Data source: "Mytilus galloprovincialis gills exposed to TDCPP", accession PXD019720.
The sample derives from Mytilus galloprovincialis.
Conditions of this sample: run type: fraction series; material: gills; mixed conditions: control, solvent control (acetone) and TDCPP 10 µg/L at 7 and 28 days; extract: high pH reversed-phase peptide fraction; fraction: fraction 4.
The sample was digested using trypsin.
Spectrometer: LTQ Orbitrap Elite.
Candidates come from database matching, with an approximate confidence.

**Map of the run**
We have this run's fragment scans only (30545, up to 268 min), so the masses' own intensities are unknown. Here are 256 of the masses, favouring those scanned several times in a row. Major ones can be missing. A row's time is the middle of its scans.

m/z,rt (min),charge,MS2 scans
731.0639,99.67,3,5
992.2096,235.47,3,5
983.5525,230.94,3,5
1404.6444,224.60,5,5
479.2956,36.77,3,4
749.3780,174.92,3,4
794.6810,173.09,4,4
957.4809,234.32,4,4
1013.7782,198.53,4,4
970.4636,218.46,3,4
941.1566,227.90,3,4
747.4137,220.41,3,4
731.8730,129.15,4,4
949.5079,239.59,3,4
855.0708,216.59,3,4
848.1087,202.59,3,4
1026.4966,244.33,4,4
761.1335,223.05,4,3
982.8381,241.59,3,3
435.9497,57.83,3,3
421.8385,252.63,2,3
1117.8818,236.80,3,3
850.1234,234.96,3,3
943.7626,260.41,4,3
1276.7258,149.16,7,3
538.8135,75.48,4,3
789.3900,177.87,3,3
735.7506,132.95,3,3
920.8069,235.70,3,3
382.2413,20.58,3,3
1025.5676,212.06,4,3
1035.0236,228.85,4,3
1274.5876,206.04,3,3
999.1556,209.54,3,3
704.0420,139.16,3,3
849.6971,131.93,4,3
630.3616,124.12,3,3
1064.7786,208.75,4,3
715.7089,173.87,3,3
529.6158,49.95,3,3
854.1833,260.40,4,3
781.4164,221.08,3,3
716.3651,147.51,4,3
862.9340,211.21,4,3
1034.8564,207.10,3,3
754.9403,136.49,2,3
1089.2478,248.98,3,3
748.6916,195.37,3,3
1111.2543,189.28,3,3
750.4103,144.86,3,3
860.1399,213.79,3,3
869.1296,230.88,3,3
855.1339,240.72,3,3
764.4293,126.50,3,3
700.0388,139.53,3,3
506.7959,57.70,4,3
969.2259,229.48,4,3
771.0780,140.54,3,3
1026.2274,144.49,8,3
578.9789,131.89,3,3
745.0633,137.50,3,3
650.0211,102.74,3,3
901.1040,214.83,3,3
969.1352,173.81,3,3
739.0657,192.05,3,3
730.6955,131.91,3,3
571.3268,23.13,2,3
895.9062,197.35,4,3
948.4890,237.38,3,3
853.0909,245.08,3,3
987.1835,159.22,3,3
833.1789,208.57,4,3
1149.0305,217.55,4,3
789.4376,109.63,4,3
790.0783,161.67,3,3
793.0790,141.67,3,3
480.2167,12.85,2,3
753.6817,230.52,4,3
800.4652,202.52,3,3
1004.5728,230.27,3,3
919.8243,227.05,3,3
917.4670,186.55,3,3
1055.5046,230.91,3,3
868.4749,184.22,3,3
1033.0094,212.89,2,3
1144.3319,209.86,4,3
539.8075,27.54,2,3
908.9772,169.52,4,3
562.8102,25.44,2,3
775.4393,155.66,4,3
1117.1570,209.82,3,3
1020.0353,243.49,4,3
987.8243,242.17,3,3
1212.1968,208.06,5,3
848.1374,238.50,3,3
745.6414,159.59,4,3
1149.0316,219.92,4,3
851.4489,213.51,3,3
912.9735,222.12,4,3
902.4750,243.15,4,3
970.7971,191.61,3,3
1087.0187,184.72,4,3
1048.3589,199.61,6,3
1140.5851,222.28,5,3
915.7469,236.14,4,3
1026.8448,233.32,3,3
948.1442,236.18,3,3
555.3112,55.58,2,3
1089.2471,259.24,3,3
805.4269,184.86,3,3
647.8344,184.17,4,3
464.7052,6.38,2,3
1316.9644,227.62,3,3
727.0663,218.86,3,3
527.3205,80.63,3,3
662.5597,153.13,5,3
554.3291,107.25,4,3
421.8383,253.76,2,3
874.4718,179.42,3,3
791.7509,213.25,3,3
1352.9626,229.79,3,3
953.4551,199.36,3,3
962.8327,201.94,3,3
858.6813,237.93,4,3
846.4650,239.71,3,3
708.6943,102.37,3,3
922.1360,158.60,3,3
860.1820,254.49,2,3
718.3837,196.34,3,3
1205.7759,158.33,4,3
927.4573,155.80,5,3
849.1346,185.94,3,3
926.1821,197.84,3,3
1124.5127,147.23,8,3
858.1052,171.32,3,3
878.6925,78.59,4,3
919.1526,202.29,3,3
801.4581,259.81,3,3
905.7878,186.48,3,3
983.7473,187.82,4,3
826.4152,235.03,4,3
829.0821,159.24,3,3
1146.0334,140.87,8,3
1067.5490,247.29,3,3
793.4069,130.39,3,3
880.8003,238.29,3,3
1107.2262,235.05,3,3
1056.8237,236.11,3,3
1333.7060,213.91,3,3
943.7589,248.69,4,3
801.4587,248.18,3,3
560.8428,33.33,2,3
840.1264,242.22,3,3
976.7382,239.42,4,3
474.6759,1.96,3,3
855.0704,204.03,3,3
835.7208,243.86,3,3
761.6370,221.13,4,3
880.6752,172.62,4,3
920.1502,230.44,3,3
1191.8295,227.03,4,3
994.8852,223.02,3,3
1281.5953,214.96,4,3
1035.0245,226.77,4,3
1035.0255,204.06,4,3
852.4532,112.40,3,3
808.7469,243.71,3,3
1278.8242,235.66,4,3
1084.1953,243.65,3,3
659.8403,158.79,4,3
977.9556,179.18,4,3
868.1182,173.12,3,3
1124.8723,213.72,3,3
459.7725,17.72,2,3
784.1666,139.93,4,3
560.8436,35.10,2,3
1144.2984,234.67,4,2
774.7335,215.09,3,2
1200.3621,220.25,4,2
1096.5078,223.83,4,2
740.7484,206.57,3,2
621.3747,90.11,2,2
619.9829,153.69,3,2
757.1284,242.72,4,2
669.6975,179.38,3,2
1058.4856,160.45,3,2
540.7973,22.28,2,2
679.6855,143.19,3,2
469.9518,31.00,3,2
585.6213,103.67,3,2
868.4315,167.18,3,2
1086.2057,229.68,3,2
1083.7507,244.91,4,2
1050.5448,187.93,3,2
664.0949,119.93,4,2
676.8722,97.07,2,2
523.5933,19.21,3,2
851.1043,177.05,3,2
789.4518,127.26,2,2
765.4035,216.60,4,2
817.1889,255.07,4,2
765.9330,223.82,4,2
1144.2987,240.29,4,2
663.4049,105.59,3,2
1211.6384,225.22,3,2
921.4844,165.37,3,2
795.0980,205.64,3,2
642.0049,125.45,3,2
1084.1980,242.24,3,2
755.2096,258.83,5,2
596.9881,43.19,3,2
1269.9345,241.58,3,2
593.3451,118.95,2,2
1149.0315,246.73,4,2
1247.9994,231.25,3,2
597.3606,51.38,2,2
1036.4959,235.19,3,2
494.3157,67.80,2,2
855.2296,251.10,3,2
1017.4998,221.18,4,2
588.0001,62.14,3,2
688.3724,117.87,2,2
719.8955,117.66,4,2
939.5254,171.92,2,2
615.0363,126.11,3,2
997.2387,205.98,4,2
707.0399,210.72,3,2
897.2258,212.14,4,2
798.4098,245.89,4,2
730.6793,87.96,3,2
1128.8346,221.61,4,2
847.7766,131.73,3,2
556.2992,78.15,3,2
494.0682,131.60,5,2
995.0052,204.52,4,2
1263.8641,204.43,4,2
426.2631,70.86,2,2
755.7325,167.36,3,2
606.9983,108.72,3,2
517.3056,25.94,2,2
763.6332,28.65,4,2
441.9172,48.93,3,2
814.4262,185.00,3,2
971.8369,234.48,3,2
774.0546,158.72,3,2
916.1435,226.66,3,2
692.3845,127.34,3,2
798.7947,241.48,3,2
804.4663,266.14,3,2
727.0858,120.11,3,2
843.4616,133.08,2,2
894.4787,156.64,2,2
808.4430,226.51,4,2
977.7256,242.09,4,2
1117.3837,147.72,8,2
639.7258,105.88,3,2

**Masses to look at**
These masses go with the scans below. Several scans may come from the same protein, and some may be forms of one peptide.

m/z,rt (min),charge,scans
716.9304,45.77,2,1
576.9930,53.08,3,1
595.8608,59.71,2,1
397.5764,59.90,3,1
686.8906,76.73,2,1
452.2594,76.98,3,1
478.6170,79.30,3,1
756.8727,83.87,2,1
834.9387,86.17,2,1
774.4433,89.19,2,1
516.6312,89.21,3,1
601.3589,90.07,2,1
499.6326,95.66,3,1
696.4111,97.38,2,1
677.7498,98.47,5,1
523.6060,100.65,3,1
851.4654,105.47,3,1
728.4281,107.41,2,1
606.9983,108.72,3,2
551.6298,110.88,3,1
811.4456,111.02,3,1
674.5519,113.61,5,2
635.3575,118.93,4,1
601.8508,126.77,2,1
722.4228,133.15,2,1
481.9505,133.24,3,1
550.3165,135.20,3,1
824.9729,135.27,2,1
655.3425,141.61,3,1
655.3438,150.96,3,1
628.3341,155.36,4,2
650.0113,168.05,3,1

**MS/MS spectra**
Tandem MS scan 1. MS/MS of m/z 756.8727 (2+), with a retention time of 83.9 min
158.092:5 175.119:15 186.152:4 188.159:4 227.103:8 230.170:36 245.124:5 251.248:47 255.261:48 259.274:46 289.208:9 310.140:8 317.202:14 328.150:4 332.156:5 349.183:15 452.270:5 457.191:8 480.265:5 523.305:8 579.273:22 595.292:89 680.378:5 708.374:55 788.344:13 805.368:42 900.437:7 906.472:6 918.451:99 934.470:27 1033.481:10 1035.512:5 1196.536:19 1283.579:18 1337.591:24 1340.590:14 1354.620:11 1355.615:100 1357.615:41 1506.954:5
Marked peaks: 158.092 = y_1-NH3 | 175.119 = y_1 | 227.103 = int PE | 230.170 = whole tag | 245.124 = y_2-NH3 | 289.208 = a_1 | 310.140 = int PET-H2O | 317.202 = b_1 | 328.150 = int PET | 332.156 = y_3-NH3 | 349.183 = y_3 | 452.270 = a_2 | 457.191 = int PETE | 480.265 = b_2 | 579.273 = y_5 | 595.292 = b_3 | 680.378 = a_4 | 708.374 = b_4 | 788.344 = y_7-NH3 | 805.368 = y_7 | 900.437 = y_8-H2O | 906.472 = a_6 | 918.451 = y_8 | 934.470 = b_6 | 1033.481 = y_9 | 1035.512 = b_7 | 1196.536 = y_10
Proposed peptide: (+229.16)-SYDLPETESSR 99%
Source protein: Rootletin (MGAL_10B030738, A0A8B6DTX0)

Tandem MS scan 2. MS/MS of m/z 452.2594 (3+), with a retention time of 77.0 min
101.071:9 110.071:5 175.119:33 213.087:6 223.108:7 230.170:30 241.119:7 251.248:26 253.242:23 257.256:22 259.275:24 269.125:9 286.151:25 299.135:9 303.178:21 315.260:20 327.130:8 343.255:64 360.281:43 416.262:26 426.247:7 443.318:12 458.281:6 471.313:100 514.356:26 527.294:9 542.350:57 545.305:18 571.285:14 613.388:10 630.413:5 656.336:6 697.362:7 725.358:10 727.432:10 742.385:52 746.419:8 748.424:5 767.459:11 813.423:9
Marked peaks: 101.071 = Imm-Q | 175.119 = y_1 | 213.087 = int T(-18.01)E | 230.170 = whole tag | 269.125 = int ANT(-18.01) | 286.151 = y_2-NH3 | 303.178 = y_2 | 315.260 = a_1 | 327.130 = int NT(-18.01)E | 343.255 = b_1 | 416.262 = y_3 | 443.318 = a_2 | 471.313 = b_2 | 514.356 = a_3 | 527.294 = y_4-H2O | 542.350 = b_3 | 545.305 = y_4 | 613.388 = b_4 | 725.358 = y_6-NH3 | 727.432 = b_5 | 742.385 = y_6 | 813.423 = y_7
Proposed peptide: (+229.16)-LQAANT(-18.01)ELQR 90%
Source protein: Rootletin (MGAL_10B030738, A0A8B6DTX0)

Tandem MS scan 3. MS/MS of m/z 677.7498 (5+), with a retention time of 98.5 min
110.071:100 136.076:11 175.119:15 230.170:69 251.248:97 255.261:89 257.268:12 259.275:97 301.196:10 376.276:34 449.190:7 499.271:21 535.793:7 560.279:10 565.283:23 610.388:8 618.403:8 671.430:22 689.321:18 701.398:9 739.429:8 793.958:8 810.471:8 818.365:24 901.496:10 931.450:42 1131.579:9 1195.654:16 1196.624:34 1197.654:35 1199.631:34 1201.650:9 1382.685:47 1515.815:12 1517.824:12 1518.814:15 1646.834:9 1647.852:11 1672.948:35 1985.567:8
Marked peaks: 110.071 = Imm-H | 175.119 = y_1 | 230.170 = whole tag | 535.793 = b_7++ | 560.279 = y_4 | 610.388 = b_3-NH3 | 689.321 = y_5 | 701.398 = y_9++ | 739.429 = b_4-NH3 | 810.471 = b_5-NH3 | 818.365 = y_6 | 901.496 = y_13++ | 931.450 = y_7 | 1382.685 = b_10-CH4SO | 1672.948 = y_12
Proposed peptide: (+229.16)-LRQEAENNM(+15.99)DHESALIK(+229.16)LEEEQQR 90%
Source protein: Rootletin (MGAL_10B030738, A0A8B6DTX0)

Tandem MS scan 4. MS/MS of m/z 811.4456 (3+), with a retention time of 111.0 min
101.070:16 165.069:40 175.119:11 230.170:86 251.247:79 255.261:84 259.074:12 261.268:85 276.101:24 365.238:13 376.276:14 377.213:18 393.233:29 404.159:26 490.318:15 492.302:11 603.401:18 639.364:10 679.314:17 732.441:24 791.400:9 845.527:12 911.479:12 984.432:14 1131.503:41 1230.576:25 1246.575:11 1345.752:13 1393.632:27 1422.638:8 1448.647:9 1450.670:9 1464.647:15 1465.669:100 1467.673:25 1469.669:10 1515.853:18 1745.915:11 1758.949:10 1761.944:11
Marked peaks: 101.070 = Imm-Q | 230.170 = whole tag | 259.074 = b_2-NH3 | 276.101 = b_2 | 376.276 = y_1 | 404.159 = b_3 | 490.318 = y_2 | 603.401 = y_3 | 732.441 = y_4 | 845.527 = y_5
Proposed peptide: M(+15.99)QQLNEGLGQDK(+229.16)IELNK(+229.16) 90%
Source protein: Rootletin (MGAL_10B030738, A0A8B6DTX0)

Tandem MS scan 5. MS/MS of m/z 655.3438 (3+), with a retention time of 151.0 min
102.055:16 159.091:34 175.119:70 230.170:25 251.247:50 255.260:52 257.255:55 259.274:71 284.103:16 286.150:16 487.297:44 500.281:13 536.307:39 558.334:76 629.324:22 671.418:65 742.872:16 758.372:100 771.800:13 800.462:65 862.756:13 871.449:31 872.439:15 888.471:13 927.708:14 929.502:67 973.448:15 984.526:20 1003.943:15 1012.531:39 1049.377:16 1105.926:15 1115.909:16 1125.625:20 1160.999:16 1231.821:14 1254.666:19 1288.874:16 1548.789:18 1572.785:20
Marked peaks: 102.055 = Imm-E | 175.119 = y_1 | 230.170 = whole tag | 286.150 = y_2-NH3 | 487.297 = y_4 | 500.281 = b_2-NH3 | 558.334 = y_5 | 629.324 = b_3-NH3 | 671.418 = y_6 | 758.372 = b_4-NH3 | 800.462 = y_7 | 871.449 = b_5-NH3 | 888.471 = b_5 | 929.502 = y_8 | 1125.625 = y_10-CH4SO | 1254.666 = y_11-CH4SO
Proposed peptide: (+229.16)-MREELM(+15.99)EELAALQR 99%
Source protein: Rootletin (MGAL_10B030738, A0A8B6DTX0)

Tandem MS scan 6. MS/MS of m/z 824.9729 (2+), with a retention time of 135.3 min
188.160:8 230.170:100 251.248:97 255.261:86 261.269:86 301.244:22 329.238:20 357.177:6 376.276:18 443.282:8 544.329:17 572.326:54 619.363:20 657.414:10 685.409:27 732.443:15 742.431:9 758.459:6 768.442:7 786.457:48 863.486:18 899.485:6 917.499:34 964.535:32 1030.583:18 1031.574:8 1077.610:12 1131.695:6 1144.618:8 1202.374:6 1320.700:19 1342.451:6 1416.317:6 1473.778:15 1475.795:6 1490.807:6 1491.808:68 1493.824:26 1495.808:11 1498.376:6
Marked peaks: 230.170 = whole tag | 301.244 = a_1 | 329.238 = b_1 | 357.177 = int NEL | 376.276 = y_1 | 443.282 = b_2 | 544.329 = a_3 | 572.326 = b_3 | 619.363 = y_3 | 657.414 = a_4 | 685.409 = b_4 | 732.443 = y_4 | 758.459 = a_5 | 768.442 = b_5-H2O | 786.457 = b_5 | 863.486 = y_5 | 899.485 = b_6-H2O | 917.499 = b_6 | 964.535 = y_6 | 1030.583 = b_7 | 1077.610 = y_7 | 1144.618 = b_8 | 1320.700 = y_9
Proposed peptide: (+229.16)-VNELTMLNEK(+229.16) 99%
Source protein: Rootletin (MGAL_10B030738, A0A8B6DTX0)

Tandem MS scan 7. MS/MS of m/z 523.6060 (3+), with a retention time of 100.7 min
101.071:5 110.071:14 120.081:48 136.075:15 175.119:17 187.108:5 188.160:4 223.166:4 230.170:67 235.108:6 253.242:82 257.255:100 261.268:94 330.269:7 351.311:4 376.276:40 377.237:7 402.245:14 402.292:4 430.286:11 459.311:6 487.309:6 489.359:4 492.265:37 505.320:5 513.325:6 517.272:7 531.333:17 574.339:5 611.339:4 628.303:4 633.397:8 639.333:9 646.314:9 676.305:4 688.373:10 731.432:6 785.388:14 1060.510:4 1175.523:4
Marked peaks: 101.071 = Imm-Q | 120.081 = Imm-F | 175.119 = y_1 | 230.170 = whole tag | 377.237 = b_1 | 402.245 = y_3 | 492.265 = b_2 | 517.272 = y_4 | 611.339 = a_3 | 628.303 = y_5-H2O | 639.333 = b_3 | 646.314 = y_5 | 785.388 = y_6-NH3 | 1060.510 = y_8-NH3
Proposed peptide: (+229.16)-FDFQREDLNR 99%
Source protein: Rootletin (MGAL_10B030738, A0A8B6DTX0)

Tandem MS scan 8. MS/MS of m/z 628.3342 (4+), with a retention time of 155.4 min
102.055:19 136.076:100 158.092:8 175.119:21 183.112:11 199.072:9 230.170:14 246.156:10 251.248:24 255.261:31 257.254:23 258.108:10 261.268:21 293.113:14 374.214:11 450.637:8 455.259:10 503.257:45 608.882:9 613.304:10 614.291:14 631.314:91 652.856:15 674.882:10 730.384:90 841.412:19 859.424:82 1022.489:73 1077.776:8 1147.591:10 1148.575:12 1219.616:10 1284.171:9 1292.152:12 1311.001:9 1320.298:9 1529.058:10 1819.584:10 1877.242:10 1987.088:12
Marked peaks: 102.055 = Imm-E | 136.076 = Imm-Y | 158.092 = y_1-NH3 | 175.119 = y_1 | 230.170 = whole tag | 246.156 = y_2 | 258.108 = int QE | 293.113 = int YE | 374.214 = y_3 | 503.257 = y_4 | 613.304 = y_5-H2O | 614.291 = y_5-NH3 | 631.314 = y_5 | 652.856 = b_8++ | 730.384 = y_6 | 841.412 = y_7-H2O | 859.424 = y_7 | 1022.489 = y_8
Proposed peptide: (+229.16)-ADK(+229.16)DSLESALYEVQEQAR 99%
Source protein: Rootletin (MGAL_10B030738, A0A8B6DTX0)

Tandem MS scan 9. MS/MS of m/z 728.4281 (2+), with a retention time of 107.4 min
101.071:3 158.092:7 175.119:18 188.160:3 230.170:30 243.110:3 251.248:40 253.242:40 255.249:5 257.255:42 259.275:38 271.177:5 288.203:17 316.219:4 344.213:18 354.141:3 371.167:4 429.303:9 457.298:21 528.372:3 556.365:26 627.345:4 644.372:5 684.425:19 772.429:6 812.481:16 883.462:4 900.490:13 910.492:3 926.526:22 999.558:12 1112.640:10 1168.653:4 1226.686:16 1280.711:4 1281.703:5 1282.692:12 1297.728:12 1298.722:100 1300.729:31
Marked peaks: 101.071 = Imm-Q | 158.092 = y_1-NH3 | 175.119 = y_1 | 230.170 = whole tag | 271.177 = y_2-NH3 | 288.203 = y_2 | 316.219 = a_1 | 344.213 = b_1 | 371.167 = int QQN | 429.303 = a_2 | 457.298 = b_2 | 528.372 = a_3 | 556.365 = b_3 | 627.345 = y_5-NH3 | 644.372 = y_5 | 684.425 = b_4 | 772.429 = y_6 | 812.481 = b_5 | 883.462 = y_7-NH3 | 900.490 = y_7 | 926.526 = b_6 | 999.558 = y_8 | 1112.640 = y_9 | 1168.653 = b_8
Proposed peptide: (+229.16)-NLVQQNIELR 99%
Source protein: Rootletin (MGAL_10B030738, A0A8B6DTX0)

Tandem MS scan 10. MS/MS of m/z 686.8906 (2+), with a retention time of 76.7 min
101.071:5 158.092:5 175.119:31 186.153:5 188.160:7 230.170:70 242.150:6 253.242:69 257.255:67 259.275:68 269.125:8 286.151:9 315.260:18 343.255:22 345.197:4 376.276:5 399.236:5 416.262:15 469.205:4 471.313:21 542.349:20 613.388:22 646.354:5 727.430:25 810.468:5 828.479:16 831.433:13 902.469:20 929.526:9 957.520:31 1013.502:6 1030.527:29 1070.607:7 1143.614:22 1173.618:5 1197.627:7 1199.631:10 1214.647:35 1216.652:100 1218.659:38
Relative to scan 2, the neutral mass is about 18.01 Da heavier. Shared peaks include scan 2's b_1, b_2, b_3, b_4, b_5, y_1 and y_3. Moved by the same mass: scan 2's y_7 to 831.433.
Marked peaks: 101.071 = Imm-Q | 158.092 = y_1-NH3 | 175.119 = y_1 | 230.170 = whole tag | 286.151 = y_2-NH3 | 315.260 = a_1 | 343.255 = b_1 | 399.236 = y_3-NH3 | 416.262 = y_3 | 471.313 = b_2 | 542.349 = b_3 | 613.388 = b_4 | 646.354 = y_5 | 727.430 = b_5 | 810.468 = b_6-H2O | 828.479 = b_6 | 831.433 = y_7 | 902.469 = y_8 | 929.526 = a_7 | 957.520 = b_7 | 1013.502 = y_9-NH3 | 1030.527 = y_9 | 1070.607 = b_8
Proposed peptide: (+229.16)-LQAANTELQR 99%
Source protein: Rootletin (MGAL_10B030738, A0A8B6DTX0)

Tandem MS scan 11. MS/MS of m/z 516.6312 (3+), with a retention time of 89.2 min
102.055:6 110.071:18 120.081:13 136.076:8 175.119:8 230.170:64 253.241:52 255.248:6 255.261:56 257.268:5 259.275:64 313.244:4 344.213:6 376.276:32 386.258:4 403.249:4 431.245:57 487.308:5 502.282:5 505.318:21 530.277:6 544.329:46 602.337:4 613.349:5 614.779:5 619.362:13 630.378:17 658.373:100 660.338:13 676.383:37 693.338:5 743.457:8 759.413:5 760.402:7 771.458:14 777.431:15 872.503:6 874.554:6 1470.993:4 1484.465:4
Marked peaks: 102.055 = Imm-E | 230.170 = whole tag | 344.213 = b_1 | 376.276 = y_1 | 403.249 = a_2 | 431.245 = b_2 | 487.308 = y_2-H2O | 505.318 = y_2 | 544.329 = b_3 | 602.337 = y_3-NH3 | 619.362 = y_3 | 630.378 = a_4 | 658.373 = b_4 | 676.383 = y_4 | 743.457 = a_5 | 759.413 = y_5-H2O | 760.402 = y_5-NH3 | 771.458 = b_5 | 777.431 = y_5 | 872.503 = b_6
Proposed peptide: (+229.16)-NSLNLTGNEK(+229.16) 99%
Source protein: Rootletin (MGAL_10B030738, A0A8B6DTX0)

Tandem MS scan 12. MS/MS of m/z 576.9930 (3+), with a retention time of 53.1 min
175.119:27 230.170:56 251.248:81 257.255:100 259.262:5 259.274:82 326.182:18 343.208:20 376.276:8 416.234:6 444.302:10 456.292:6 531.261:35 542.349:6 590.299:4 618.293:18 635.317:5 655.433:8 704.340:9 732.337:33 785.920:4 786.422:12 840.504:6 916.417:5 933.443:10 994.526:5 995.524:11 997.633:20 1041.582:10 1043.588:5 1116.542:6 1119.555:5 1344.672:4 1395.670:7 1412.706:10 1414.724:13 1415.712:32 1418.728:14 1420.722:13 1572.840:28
Marked peaks: 175.119 = y_1 | 230.170 = whole tag | 326.182 = y_3-NH3 | 343.208 = y_3 | 416.234 = b_2 | 456.292 = y_4 | 531.261 = b_3 | 542.349 = int PSK(+229.16) | 590.299 = a_4 | 618.293 = b_4 | 655.433 = int PSK(+229.16)I | 704.340 = a_5 | 732.337 = b_5 | 916.417 = b_7 | 997.633 = y_7
Proposed peptide: (+229.16)-GEDSNPSK(+229.16)IPAR 99%
Source protein: Rootletin (MGAL_10B030738, A0A8B6DTX0)

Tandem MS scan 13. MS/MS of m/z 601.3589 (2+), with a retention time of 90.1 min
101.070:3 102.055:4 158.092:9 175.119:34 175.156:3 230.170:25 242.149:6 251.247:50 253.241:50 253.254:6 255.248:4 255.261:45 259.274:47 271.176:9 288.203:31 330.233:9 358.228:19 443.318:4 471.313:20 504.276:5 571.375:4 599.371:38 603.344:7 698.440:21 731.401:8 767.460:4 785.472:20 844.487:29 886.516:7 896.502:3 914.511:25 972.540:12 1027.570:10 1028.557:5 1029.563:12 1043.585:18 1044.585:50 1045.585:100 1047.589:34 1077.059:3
Marked peaks: 101.070 = Imm-Q | 102.055 = Imm-E | 158.092 = y_1-NH3 | 175.119 = y_1 | 230.170 = whole tag | 271.176 = y_2-NH3 | 288.203 = y_2 | 330.233 = a_1 | 358.228 = b_1 | 443.318 = a_2 | 471.313 = b_2 | 504.276 = y_4 | 571.375 = a_3 | 599.371 = b_3 | 603.344 = y_5 | 698.440 = b_4 | 731.401 = y_6 | 767.460 = b_5-H2O | 785.472 = b_5 | 844.487 = y_7 | 886.516 = a_6 | 896.502 = b_6-H2O | 914.511 = b_6
Proposed peptide: (+229.16)-QLQVSELR 99%
Source protein: Rootletin (MGAL_10B030738, A0A8B6DTX0)

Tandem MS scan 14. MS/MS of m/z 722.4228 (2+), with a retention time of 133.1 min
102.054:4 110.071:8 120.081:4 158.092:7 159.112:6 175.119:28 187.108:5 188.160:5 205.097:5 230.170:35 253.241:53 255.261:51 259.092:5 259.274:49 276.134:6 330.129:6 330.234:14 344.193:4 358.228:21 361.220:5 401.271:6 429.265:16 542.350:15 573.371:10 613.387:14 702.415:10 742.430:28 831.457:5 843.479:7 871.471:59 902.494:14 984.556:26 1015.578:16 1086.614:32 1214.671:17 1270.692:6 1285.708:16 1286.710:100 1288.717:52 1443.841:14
Marked peaks: 102.054 = Imm-E | 158.092 = y_1-NH3 | 159.112 = int VS-CO | 175.119 = y_1 | 187.108 = int VS | 230.170 = whole tag | 259.092 = int EE | 330.129 = int AEE | 330.234 = a_1 | 344.193 = y_3-NH3 | 358.228 = b_1 | 361.220 = y_3 | 401.271 = a_2 | 429.265 = b_2 | 542.350 = b_3 | 573.371 = y_5 | 613.387 = b_4 | 702.415 = y_6 | 742.430 = b_5 | 831.457 = y_7 | 843.479 = a_6 | 871.471 = b_6 | 902.494 = y_8 | 984.556 = b_7 | 1015.578 = y_9 | 1086.614 = y_10 | 1443.841 = parent
Proposed peptide: (+229.16)-QALAEELVSVR 99%
Source protein: Rootletin (MGAL_10B030738, A0A8B6DTX0)

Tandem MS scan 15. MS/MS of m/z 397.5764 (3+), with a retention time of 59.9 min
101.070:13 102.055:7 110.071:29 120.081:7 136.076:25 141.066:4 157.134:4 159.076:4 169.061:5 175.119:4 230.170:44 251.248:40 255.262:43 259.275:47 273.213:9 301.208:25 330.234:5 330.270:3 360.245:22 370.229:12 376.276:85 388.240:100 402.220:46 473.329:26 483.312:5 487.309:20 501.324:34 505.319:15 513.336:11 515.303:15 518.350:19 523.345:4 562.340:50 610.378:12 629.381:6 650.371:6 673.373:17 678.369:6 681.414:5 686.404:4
Marked peaks: 101.070 = Imm-Q | 102.055 = Imm-E | 230.170 = whole tag | 273.213 = a_1 | 301.208 = b_1 | 360.245 = a_2 | 370.229 = b_2-H2O | 376.276 = y_1 | 388.240 = b_2 | 473.329 = a_3 | 483.312 = b_3-H2O | 487.309 = y_2-H2O | 501.324 = b_3 | 505.319 = y_2 | 562.340 = y_3 | 629.381 = b_4 | 673.373 = y_4-NH3 | 686.404 = b_5
Proposed peptide: (+229.16)-ASLQGEK(+229.16) 99%
Source protein: Rootletin (MGAL_10B030738, A0A8B6DTX0)

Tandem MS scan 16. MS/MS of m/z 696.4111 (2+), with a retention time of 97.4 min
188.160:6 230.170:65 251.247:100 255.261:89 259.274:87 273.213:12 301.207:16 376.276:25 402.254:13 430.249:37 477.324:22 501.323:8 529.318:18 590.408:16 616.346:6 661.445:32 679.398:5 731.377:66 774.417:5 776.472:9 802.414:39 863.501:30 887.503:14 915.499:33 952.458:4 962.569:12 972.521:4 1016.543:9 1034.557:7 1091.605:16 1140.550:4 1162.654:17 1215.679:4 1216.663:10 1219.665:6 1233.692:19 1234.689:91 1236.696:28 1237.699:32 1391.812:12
Marked peaks: 230.170 = whole tag | 273.213 = a_1 | 301.207 = b_1 | 376.276 = y_1 | 402.254 = a_2 | 430.249 = b_2 | 477.324 = y_2 | 501.323 = a_3 | 529.318 = b_3 | 590.408 = y_3 | 616.346 = b_4 | 661.445 = y_4 | 731.377 = b_5 | 774.417 = a_6 | 776.472 = y_5 | 802.414 = b_6 | 863.501 = y_6 | 887.503 = a_7 | 915.499 = b_7 | 962.569 = y_7 | 1016.543 = b_8 | 1091.605 = y_8 | 1391.812 = parent
Proposed peptide: (+229.16)-AEVSDALTK(+229.16) 99%
Source protein: Rootletin (MGAL_10B030738, A0A8B6DTX0)

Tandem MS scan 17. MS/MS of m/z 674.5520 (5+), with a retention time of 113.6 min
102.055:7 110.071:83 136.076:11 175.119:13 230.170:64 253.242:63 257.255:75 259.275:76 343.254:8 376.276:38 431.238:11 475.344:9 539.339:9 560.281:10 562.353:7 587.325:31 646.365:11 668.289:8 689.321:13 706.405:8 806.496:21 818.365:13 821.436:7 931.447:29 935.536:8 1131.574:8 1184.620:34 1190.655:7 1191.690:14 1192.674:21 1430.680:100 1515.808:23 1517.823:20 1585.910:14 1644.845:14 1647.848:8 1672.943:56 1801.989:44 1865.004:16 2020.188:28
Compared with scan 3, the neutral mass is about 15.99 Da lighter. The peaks in common include that scan's y_1, y_4, y_5, y_6, y_7 and y_12.
Marked peaks: 102.055 = Imm-E | 110.071 = Imm-H | 175.119 = y_1 | 230.170 = whole tag | 343.254 = b_1 | 431.238 = y_3 | 560.281 = y_4 | 689.321 = y_5 | 818.365 = y_6 | 931.447 = y_7 | 1184.620 = b_8 | 1430.680 = b_10 | 1585.910 = y_11 | 1672.943 = y_12 | 1801.989 = y_13
Proposed peptide: (+229.16)-LRQEAENNMDHESALIK(+229.16)LEEEQQR 99%
Source protein: Rootletin (MGAL_10B030738, A0A8B6DTX0)

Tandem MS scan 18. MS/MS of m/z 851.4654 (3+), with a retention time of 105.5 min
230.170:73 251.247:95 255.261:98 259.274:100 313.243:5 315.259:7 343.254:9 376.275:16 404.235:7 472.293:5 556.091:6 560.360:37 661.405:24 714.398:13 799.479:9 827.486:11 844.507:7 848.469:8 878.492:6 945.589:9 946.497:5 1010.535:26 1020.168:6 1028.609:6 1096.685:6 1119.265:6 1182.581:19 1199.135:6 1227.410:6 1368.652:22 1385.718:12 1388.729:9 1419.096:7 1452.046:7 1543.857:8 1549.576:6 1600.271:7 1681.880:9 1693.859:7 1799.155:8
Marked peaks: 230.170 = whole tag | 315.259 = a_1 | 343.254 = b_1 | 376.275 = y_1 | 472.293 = b_2 | 560.360 = y_3 | 661.405 = y_4 | 714.398 = b_4 | 827.486 = b_5 | 946.497 = b_13++ | 1010.535 = y_7 | 1182.581 = y_9 | 1368.652 = y_11
Proposed peptide: (+229.16)-LEQNLK(+229.16)GEGDYGETPSK(+229.16) 99%
Source protein: Rootletin (MGAL_10B030738, A0A8B6DTX0)

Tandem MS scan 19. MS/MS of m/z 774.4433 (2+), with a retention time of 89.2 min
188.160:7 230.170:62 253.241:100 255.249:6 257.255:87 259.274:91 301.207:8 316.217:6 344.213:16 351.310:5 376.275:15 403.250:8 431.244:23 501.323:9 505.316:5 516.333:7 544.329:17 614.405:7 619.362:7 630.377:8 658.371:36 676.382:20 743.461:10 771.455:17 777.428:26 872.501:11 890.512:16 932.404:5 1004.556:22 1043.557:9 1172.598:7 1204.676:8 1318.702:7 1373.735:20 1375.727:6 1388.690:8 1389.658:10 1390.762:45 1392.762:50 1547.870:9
The same neutral mass as scan 11, in a different charge state and at about the same time. The peaks in common include that scan's b_4, b_5, b_6, y_1, y_2, y_3, y_4 and y_5.
Marked peaks: 230.170 = whole tag | 316.217 = a_1 | 344.213 = b_1 | 376.275 = y_1 | 403.250 = a_2 | 431.244 = b_2 | 505.316 = y_2 | 516.333 = a_3 | 544.329 = b_3 | 619.362 = y_3 | 630.377 = a_4 | 658.371 = b_4 | 676.382 = y_4 | 743.461 = a_5 | 771.455 = b_5 | 777.428 = y_5 | 872.501 = b_6 | 890.512 = y_6 | 1004.556 = y_7 | 1043.557 = b_8 | 1172.598 = b_9 | 1204.676 = y_9 | 1547.870 = parent
Proposed peptide: (+229.16)-NSLNLTGNEK(+229.16) 99%
Source protein: Rootletin (MGAL_10B030738, A0A8B6DTX0)

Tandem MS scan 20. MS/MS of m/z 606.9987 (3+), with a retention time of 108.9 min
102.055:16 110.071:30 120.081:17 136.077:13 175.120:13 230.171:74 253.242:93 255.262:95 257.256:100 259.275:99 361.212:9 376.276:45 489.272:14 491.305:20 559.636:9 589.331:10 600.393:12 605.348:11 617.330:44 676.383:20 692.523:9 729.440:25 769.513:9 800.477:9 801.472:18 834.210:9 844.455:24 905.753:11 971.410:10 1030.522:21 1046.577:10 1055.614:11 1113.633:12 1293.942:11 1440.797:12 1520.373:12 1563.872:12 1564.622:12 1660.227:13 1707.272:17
Marked peaks: 102.055 = Imm-E | 230.171 = whole tag | 361.212 = b_1 | 376.276 = y_1 | 489.272 = b_2 | 491.305 = y_2 | 589.331 = a_3 | 617.330 = b_3 | 676.383 = y_4 | 844.455 = b_5 | 1030.522 = b_7
Proposed peptide: (+229.16)-MQQLNEGLGQDK(+229.16) 95%
Source protein: Rootletin (MGAL_10B030738, A0A8B6DTX0)

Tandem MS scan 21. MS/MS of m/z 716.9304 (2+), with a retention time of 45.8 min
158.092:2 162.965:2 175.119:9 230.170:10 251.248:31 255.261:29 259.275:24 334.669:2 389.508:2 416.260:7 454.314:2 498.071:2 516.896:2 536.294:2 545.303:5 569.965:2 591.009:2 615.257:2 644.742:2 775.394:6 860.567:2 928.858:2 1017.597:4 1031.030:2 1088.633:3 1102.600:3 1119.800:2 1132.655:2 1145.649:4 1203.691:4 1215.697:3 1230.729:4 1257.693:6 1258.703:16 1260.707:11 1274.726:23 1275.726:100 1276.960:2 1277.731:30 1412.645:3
Marked peaks: 158.092 = y_1-NH3 | 175.119 = y_1 | 230.170 = whole tag | 416.260 = y_4 | 545.303 = y_5 | 775.394 = y_7 | 1017.597 = b_5 | 1088.633 = b_6 | 1132.655 = y_8 | 1145.649 = b_7
Proposed peptide: (+229.16)-AK(+229.16)TEEAGLR 90%
Source protein: Rootletin (MGAL_10B030738, A0A8B6DTX0)

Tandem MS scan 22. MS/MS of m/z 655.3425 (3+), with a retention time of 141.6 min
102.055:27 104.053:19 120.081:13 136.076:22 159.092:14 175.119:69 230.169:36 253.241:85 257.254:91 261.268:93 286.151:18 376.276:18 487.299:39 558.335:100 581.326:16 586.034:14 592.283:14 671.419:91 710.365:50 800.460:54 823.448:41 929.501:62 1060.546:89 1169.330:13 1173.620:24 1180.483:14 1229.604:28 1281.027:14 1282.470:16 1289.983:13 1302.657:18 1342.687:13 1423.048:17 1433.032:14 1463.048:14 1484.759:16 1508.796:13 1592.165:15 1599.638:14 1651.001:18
Same precursor as scan 5, but 9 min earlier. A modification may sit on another residue here, which would move the fragments between the two sites. The peaks in common include that scan's y_1, y_4, y_5, y_6, y_7 and y_8.
Marked peaks: 102.055 = Imm-E | 104.053 = Imm-M | 175.119 = y_1 | 230.169 = whole tag | 286.151 = y_2-NH3 | 487.299 = y_4 | 558.335 = y_5 | 671.419 = y_6 | 800.460 = y_7 | 929.501 = y_8 | 1060.546 = y_9 | 1173.620 = y_10 | 1229.604 = b_8-CH4SO | 1302.657 = y_11 | 1342.687 = b_9-CH4SO | 1484.759 = b_11-CH4SO
Proposed peptide: (+229.16)-M(+15.99)REELMEELAALQR 99%
Source protein: Rootletin (MGAL_10B030738, A0A8B6DTX0)

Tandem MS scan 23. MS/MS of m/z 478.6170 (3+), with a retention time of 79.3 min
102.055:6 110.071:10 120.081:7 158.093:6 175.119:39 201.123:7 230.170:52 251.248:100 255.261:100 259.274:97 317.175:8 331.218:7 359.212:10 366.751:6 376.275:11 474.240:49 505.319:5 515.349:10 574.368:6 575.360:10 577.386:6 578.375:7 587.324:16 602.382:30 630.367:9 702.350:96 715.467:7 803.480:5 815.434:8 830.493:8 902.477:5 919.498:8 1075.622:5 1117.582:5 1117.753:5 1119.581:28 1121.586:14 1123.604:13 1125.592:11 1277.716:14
Marked peaks: 102.055 = Imm-E | 158.093 = y_1-NH3 | 175.119 = y_1 | 230.170 = whole tag | 331.218 = a_1 | 359.212 = b_1 | 366.751 = y_4++ | 474.240 = b_2 | 515.349 = y_2-NH3 | 587.324 = b_3 | 602.382 = y_3-NH3 | 630.367 = b_7++ | 702.350 = b_4 | 715.467 = y_4-NH3 | 815.434 = b_5 | 830.493 = y_5-NH3 | 1075.622 = y_7
Proposed peptide: (+229.16)-EDLDLSK(+229.16)R 99%
Source protein: Rootletin (MGAL_10B030738, A0A8B6DTX0)

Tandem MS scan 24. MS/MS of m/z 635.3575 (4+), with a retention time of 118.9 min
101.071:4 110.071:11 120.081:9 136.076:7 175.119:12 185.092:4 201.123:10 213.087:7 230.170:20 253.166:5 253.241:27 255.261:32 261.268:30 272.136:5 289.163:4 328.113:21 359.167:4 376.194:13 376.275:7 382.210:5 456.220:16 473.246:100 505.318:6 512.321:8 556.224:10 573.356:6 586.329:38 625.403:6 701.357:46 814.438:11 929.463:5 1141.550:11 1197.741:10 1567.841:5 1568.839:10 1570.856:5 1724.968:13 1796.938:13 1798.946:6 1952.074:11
Marked peaks: 175.119 = y_1 | 185.092 = int SP | 201.123 = int LS | 213.087 = int PD | 230.170 = whole tag | 253.166 = b_2-NH3 | 272.136 = y_2-NH3 | 289.163 = y_2 | 328.113 = int PDD | 359.167 = y_3-NH3 | 376.194 = y_3 | 382.210 = b_3-NH3 | 456.220 = y_4-NH3 | 473.246 = y_4 | 512.321 = b_4 | 556.224 = int PDDID | 573.356 = int TK(+229.16)N | 586.329 = y_5 | 625.403 = b_5 | 701.357 = y_6 | 814.438 = y_7 | 929.463 = y_8 | 1141.550 = y_10 | 1197.741 = b_8 | 1724.968 = b_13
Proposed peptide: IREIITK(+229.16)NLSPDDIDIPSNR 99%
Source protein: Rootletin (MGAL_10B030738, A0A8B6DTX0)

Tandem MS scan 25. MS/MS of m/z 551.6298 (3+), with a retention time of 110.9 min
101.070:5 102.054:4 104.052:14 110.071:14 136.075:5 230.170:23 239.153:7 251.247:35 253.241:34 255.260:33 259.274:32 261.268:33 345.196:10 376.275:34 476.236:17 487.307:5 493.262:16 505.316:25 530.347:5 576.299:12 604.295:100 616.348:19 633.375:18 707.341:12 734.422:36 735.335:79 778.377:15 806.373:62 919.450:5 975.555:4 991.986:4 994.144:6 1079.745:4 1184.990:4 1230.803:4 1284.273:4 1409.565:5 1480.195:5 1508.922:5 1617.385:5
Marked peaks: 101.070 = Imm-Q | 102.054 = Imm-E | 104.052 = Imm-M | 230.170 = whole tag | 345.196 = b_1 | 376.275 = y_1 | 476.236 = b_2 | 487.307 = y_2-H2O | 505.316 = y_2 | 576.299 = a_3 | 604.295 = b_3 | 616.348 = y_3-NH3 | 633.375 = y_3 | 707.341 = a_4 | 734.422 = y_4 | 735.335 = b_4 | 778.377 = a_5 | 806.373 = b_5 | 919.450 = b_6
Proposed peptide: (+229.16)-DMQMAITQEK(+229.16) 99%
Source protein: Rootletin (MGAL_10B030738, A0A8B6DTX0)

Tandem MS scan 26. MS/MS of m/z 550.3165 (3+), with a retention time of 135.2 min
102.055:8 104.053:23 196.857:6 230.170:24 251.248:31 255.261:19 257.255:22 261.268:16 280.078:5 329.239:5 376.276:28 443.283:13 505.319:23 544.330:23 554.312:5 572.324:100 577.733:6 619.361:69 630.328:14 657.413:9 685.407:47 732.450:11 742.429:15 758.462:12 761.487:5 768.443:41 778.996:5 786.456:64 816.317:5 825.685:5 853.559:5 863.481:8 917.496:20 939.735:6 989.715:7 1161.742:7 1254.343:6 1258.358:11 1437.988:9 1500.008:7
The same neutral mass as scan 6, at another charge and at about the same time. Recurring here: scan 6's b_3, b_4, b_5, b_6, y_1, y_3, y_4 and y_5.
Marked peaks: 102.055 = Imm-E | 104.053 = Imm-M | 230.170 = whole tag | 329.239 = b_1 | 376.276 = y_1 | 443.283 = b_2 | 505.319 = y_2 | 544.330 = a_3 | 554.312 = b_3-H2O | 572.324 = b_3 | 619.361 = y_3 | 657.413 = a_4 | 685.407 = b_4 | 732.450 = y_4 | 758.462 = a_5 | 768.443 = b_5-H2O | 786.456 = b_5 | 863.481 = y_5 | 917.496 = b_6
Proposed peptide: (+229.16)-VNELTMLNEK(+229.16) 99%
Source protein: Rootletin (MGAL_10B030738, A0A8B6DTX0)

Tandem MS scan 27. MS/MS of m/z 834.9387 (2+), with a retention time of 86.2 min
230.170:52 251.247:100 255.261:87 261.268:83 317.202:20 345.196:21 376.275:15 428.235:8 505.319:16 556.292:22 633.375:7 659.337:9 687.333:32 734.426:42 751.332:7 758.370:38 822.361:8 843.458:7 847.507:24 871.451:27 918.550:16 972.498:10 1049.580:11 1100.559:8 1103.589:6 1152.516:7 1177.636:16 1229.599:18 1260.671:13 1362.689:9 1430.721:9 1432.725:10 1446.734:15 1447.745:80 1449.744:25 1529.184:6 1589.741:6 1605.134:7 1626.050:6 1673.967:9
Compared with scan 25, this peptide measures about 16.00 Da heavier. The peaks in common include that scan's b_1, y_1, y_2, y_3 and y_4. Shifted by that mass: scan 25's b_4 to 751.332, b_5 to 822.361.
Marked peaks: 230.170 = whole tag | 317.202 = a_1 | 345.196 = b_1 | 376.275 = y_1 | 428.235 = b_2-CH4SO | 505.319 = y_2 | 556.292 = b_3-CH4SO | 633.375 = y_3 | 687.333 = b_4-CH4SO | 734.426 = y_4 | 751.332 = b_4 | 758.370 = b_5-CH4SO | 822.361 = b_5 | 847.507 = y_5 | 871.451 = b_6-CH4SO | 918.550 = y_6 | 972.498 = b_7-CH4SO | 1049.580 = y_7 | 1100.559 = b_8-CH4SO | 1177.636 = y_8 | 1229.599 = b_9-CH4SO
Proposed peptide: (+229.16)-DM(+15.99)QMAITQEK(+229.16) 98%
Source protein: Rootletin (MGAL_10B030738, A0A8B6DTX0)

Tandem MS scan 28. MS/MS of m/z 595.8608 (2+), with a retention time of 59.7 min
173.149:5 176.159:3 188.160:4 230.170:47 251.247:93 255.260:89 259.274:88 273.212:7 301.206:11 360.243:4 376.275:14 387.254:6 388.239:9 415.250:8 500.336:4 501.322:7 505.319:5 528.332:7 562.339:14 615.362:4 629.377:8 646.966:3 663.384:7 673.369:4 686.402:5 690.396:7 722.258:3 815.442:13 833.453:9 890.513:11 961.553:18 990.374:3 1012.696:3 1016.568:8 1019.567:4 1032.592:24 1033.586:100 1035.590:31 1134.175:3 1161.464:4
Same neutral mass as scan 15, in a different charge state and at about the same time. The peaks in common include that scan's b_1, b_2, b_3, b_4, b_5, y_1, y_2 and y_3.
Marked peaks: 230.170 = whole tag | 273.212 = a_1 | 301.206 = b_1 | 360.243 = a_2 | 376.275 = y_1 | 388.239 = b_2 | 501.322 = b_3 | 505.319 = y_2 | 562.339 = y_3 | 629.377 = b_4 | 673.369 = y_4-NH3 | 686.402 = b_5 | 690.396 = y_4 | 815.442 = b_6 | 890.513 = y_6
Proposed peptide: (+229.16)-ASLQGEK(+229.16) 99%
Source protein: Rootletin (MGAL_10B030738, A0A8B6DTX0)

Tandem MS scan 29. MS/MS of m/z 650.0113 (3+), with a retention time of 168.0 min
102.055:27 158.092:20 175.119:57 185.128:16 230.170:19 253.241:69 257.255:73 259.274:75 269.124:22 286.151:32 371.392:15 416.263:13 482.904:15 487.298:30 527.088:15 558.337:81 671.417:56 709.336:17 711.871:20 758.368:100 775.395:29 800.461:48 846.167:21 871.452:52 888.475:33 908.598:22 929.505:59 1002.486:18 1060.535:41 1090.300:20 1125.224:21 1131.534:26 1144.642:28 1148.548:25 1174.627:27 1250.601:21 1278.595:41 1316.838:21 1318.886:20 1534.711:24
Against scan 22, the neutral mass is about 15.99 Da lighter. Shared peaks include scan 22's y_1, y_4, y_5, y_6, y_7, y_8 and y_9.
Marked peaks: 102.055 = Imm-E | 158.092 = y_1-NH3 | 175.119 = y_1 | 185.128 = int LA | 230.170 = whole tag | 286.151 = y_2-NH3 | 416.263 = y_3 | 487.298 = y_4 | 558.337 = y_5 | 671.417 = y_6 | 758.368 = b_4-NH3 | 775.395 = b_4 | 800.461 = y_7 | 871.452 = b_5-NH3 | 888.475 = b_5 | 929.505 = y_8 | 1002.486 = b_6-NH3 | 1060.535 = y_9 | 1131.534 = b_7-NH3 | 1148.548 = b_7
Proposed peptide: (+229.16)-MREELMEELAALQR 99%
Source protein: Rootletin (MGAL_10B030738, A0A8B6DTX0)

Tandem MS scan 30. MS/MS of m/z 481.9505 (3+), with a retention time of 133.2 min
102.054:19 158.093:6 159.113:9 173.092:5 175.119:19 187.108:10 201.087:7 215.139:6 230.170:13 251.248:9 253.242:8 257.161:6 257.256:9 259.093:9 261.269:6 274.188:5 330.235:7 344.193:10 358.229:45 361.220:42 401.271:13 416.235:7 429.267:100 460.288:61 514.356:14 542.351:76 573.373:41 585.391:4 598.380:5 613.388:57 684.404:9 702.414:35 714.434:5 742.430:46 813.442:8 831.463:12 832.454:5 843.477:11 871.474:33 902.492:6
Same neutral mass as scan 14, in a different charge state and at about the same time. The peaks in common include scan 14's b_5, b_6, y_1, y_3, y_5, y_6, y_7 and y_8.
Marked peaks: 158.093 = y_1-NH3 | 159.113 = int VS-CO | 173.092 = int AE-CO | 175.119 = y_1 | 187.108 = int VS | 201.087 = int AE | 230.170 = whole tag | 257.161 = y_2-NH3 | 259.093 = int EE | 274.188 = y_2 | 330.235 = a_1 | 344.193 = y_3-NH3 | 358.229 = b_1 | 361.220 = y_3 | 401.271 = a_2 | 416.235 = y_7++ | 429.267 = b_2 | 460.288 = y_4 | 514.356 = a_3 | 542.351 = b_3 | 573.373 = y_5 | 585.391 = a_4 | 613.388 = b_4 | 684.404 = y_6-H2O | 702.414 = y_6 | 714.434 = a_5 | 742.430 = b_5 | 813.442 = y_7-H2O | 831.463 = y_7 | 843.477 = a_6 | 871.474 = b_6 | 902.492 = y_8
Proposed peptide: (+229.16)-QALAEELVSVR 99%
Source protein: Rootletin (MGAL_10B030738, A0A8B6DTX0)

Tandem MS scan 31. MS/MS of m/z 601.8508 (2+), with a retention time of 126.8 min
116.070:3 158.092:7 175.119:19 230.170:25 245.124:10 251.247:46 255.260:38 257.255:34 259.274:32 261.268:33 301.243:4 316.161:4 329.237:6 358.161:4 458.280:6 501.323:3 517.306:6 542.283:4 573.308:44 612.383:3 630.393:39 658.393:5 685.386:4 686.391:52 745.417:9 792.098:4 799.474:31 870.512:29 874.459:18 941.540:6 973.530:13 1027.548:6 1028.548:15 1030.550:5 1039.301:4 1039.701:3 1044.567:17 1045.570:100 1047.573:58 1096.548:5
Marked peaks: 158.092 = y_1-NH3 | 175.119 = y_1 | 230.170 = whole tag | 245.124 = y_2-NH3 | 301.243 = a_1 | 316.161 = y_3-NH3 | 329.237 = b_1 | 358.161 = int EDL | 458.280 = b_2 | 517.306 = y_5 | 573.308 = b_3 | 612.383 = y_6-H2O | 630.393 = y_6 | 658.393 = a_4 | 686.391 = b_4 | 745.417 = y_7 | 799.474 = b_5 | 870.512 = b_6 | 874.459 = y_8 | 941.540 = b_7
Proposed peptide: (+229.16)-VEDLLAASR 99%
Source protein: Rootletin (MGAL_10B030738, A0A8B6DTX0)

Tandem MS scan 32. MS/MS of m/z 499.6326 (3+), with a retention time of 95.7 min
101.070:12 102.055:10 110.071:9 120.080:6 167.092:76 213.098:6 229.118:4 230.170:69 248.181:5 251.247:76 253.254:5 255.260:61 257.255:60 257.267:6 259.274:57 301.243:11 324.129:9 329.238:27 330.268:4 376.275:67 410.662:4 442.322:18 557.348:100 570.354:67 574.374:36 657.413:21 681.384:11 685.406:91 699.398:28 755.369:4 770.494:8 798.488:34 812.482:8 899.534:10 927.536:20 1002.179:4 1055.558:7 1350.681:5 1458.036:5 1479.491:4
Marked peaks: 101.070 = Imm-Q | 102.055 = Imm-E | 110.071 = Imm-H | 229.118 = int ID | 230.170 = whole tag | 301.243 = a_1 | 324.129 = int EH(+57.02) | 329.238 = b_1 | 376.275 = y_1 | 442.322 = b_2 | 557.348 = b_3 | 570.354 = y_2 | 657.413 = a_4 | 681.384 = y_3-H2O | 685.406 = b_4 | 699.398 = y_3 | 770.494 = a_5 | 798.488 = b_5 | 812.482 = y_4 | 899.534 = a_6 | 927.536 = b_6 | 1055.558 = y_6
Proposed peptide: (+229.16)-VIDQLEH(+57.02)K(+229.16) 90%
Source protein: Rootletin (MGAL_10B030738, A0A8B6DTX0)

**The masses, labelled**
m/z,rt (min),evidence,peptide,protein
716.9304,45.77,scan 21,(+229.16)-AK(+229.16)TEEAGLR,Rootletin (A0A8B6DTX0)
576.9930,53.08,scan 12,(+229.16)-GEDSNPSK(+229.16)IPAR,Rootletin (A0A8B6DTX0)
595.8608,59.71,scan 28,(+229.16)-ASLQGEK(+229.16),Rootletin (A0A8B6DTX0)
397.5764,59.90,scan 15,(+229.16)-ASLQGEK(+229.16),Rootletin (A0A8B6DTX0)
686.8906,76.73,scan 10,(+229.16)-LQAANTELQR,Rootletin (A0A8B6DTX0)
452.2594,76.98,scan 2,(+229.16)-LQAANT(-18.01)ELQR,Rootletin (A0A8B6DTX0)
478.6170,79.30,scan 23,(+229.16)-EDLDLSK(+229.16)R,Rootletin (A0A8B6DTX0)
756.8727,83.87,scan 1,(+229.16)-SYDLPETESSR,Rootletin (A0A8B6DTX0)
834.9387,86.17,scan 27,(+229.16)-DM(+15.99)QMAITQEK(+229.16),Rootletin (A0A8B6DTX0)
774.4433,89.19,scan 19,(+229.16)-NSLNLTGNEK(+229.16),Rootletin (A0A8B6DTX0)
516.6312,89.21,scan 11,(+229.16)-NSLNLTGNEK(+229.16),Rootletin (A0A8B6DTX0)
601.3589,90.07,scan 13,(+229.16)-QLQVSELR,Rootletin (A0A8B6DTX0)
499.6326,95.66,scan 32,(+229.16)-VIDQLEH(+57.02)K(+229.16),Rootletin (A0A8B6DTX0)
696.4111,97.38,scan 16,(+229.16)-AEVSDALTK(+229.16),Rootletin (A0A8B6DTX0)
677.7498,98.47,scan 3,(+229.16)-LRQEAENNM(+15.99)DHESALIK(+229.16)LEEEQQR,Rootletin (A0A8B6DTX0)
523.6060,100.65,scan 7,(+229.16)-FDFQREDLNR,Rootletin (A0A8B6DTX0)
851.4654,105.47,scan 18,(+229.16)-LEQNLK(+229.16)GEGDYGETPSK(+229.16),Rootletin (A0A8B6DTX0)
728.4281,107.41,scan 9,(+229.16)-NLVQQNIELR,Rootletin (A0A8B6DTX0)
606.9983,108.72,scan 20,(+229.16)-MQQLNEGLGQDK(+229.16),Rootletin (A0A8B6DTX0)
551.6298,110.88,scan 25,(+229.16)-DMQMAITQEK(+229.16),Rootletin (A0A8B6DTX0)
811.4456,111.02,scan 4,M(+15.99)QQLNEGLGQDK(+229.16)IELNK(+229.16),Rootletin (A0A8B6DTX0)
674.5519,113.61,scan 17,(+229.16)-LRQEAENNMDHESALIK(+229.16)LEEEQQR,Rootletin (A0A8B6DTX0)
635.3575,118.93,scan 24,IREIITK(+229.16)NLSPDDIDIPSNR,Rootletin (A0A8B6DTX0)
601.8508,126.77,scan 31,(+229.16)-VEDLLAASR,Rootletin (A0A8B6DTX0)
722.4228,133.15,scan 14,(+229.16)-QALAEELVSVR,Rootletin (A0A8B6DTX0)
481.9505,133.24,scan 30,(+229.16)-QALAEELVSVR,Rootletin (A0A8B6DTX0)
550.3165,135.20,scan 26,(+229.16)-VNELTMLNEK(+229.16),Rootletin (A0A8B6DTX0)
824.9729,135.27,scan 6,(+229.16)-VNELTMLNEK(+229.16),Rootletin (A0A8B6DTX0)
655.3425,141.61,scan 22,(+229.16)-M(+15.99)REELMEELAALQR,Rootletin (A0A8B6DTX0)
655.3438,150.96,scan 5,(+229.16)-MREELM(+15.99)EELAALQR,Rootletin (A0A8B6DTX0)
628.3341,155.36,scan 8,(+229.16)-ADK(+229.16)DSLESALYEVQEQAR,Rootletin (A0A8B6DTX0)
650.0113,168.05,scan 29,(+229.16)-MREELMEELAALQR,Rootletin (A0A8B6DTX0)

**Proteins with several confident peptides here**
- Scans 1, 2, 3, 4, 5, 6, 7, 8, 9, 10, 11, 12, 13, 14, 15, 16, 17, 18, 19, 20, 21, 22, 23, 24, 25, 26, 27, 28, 29, 30, 31 and 32: 23 peptides of Rootletin (MGAL_10B030738, A0A8B6DTX0). These scans cover residues 64-95, 118-126, 143-169, 243-266, 434-443, 474-484, 571-578, 614-621, 635-644, 668-677, 706-713, 743-751, 766-774, 780-796, 806-812, 883-893, 943-960, 1001-1010, 1018-1027 and 1073-1086 of its 1630 residues.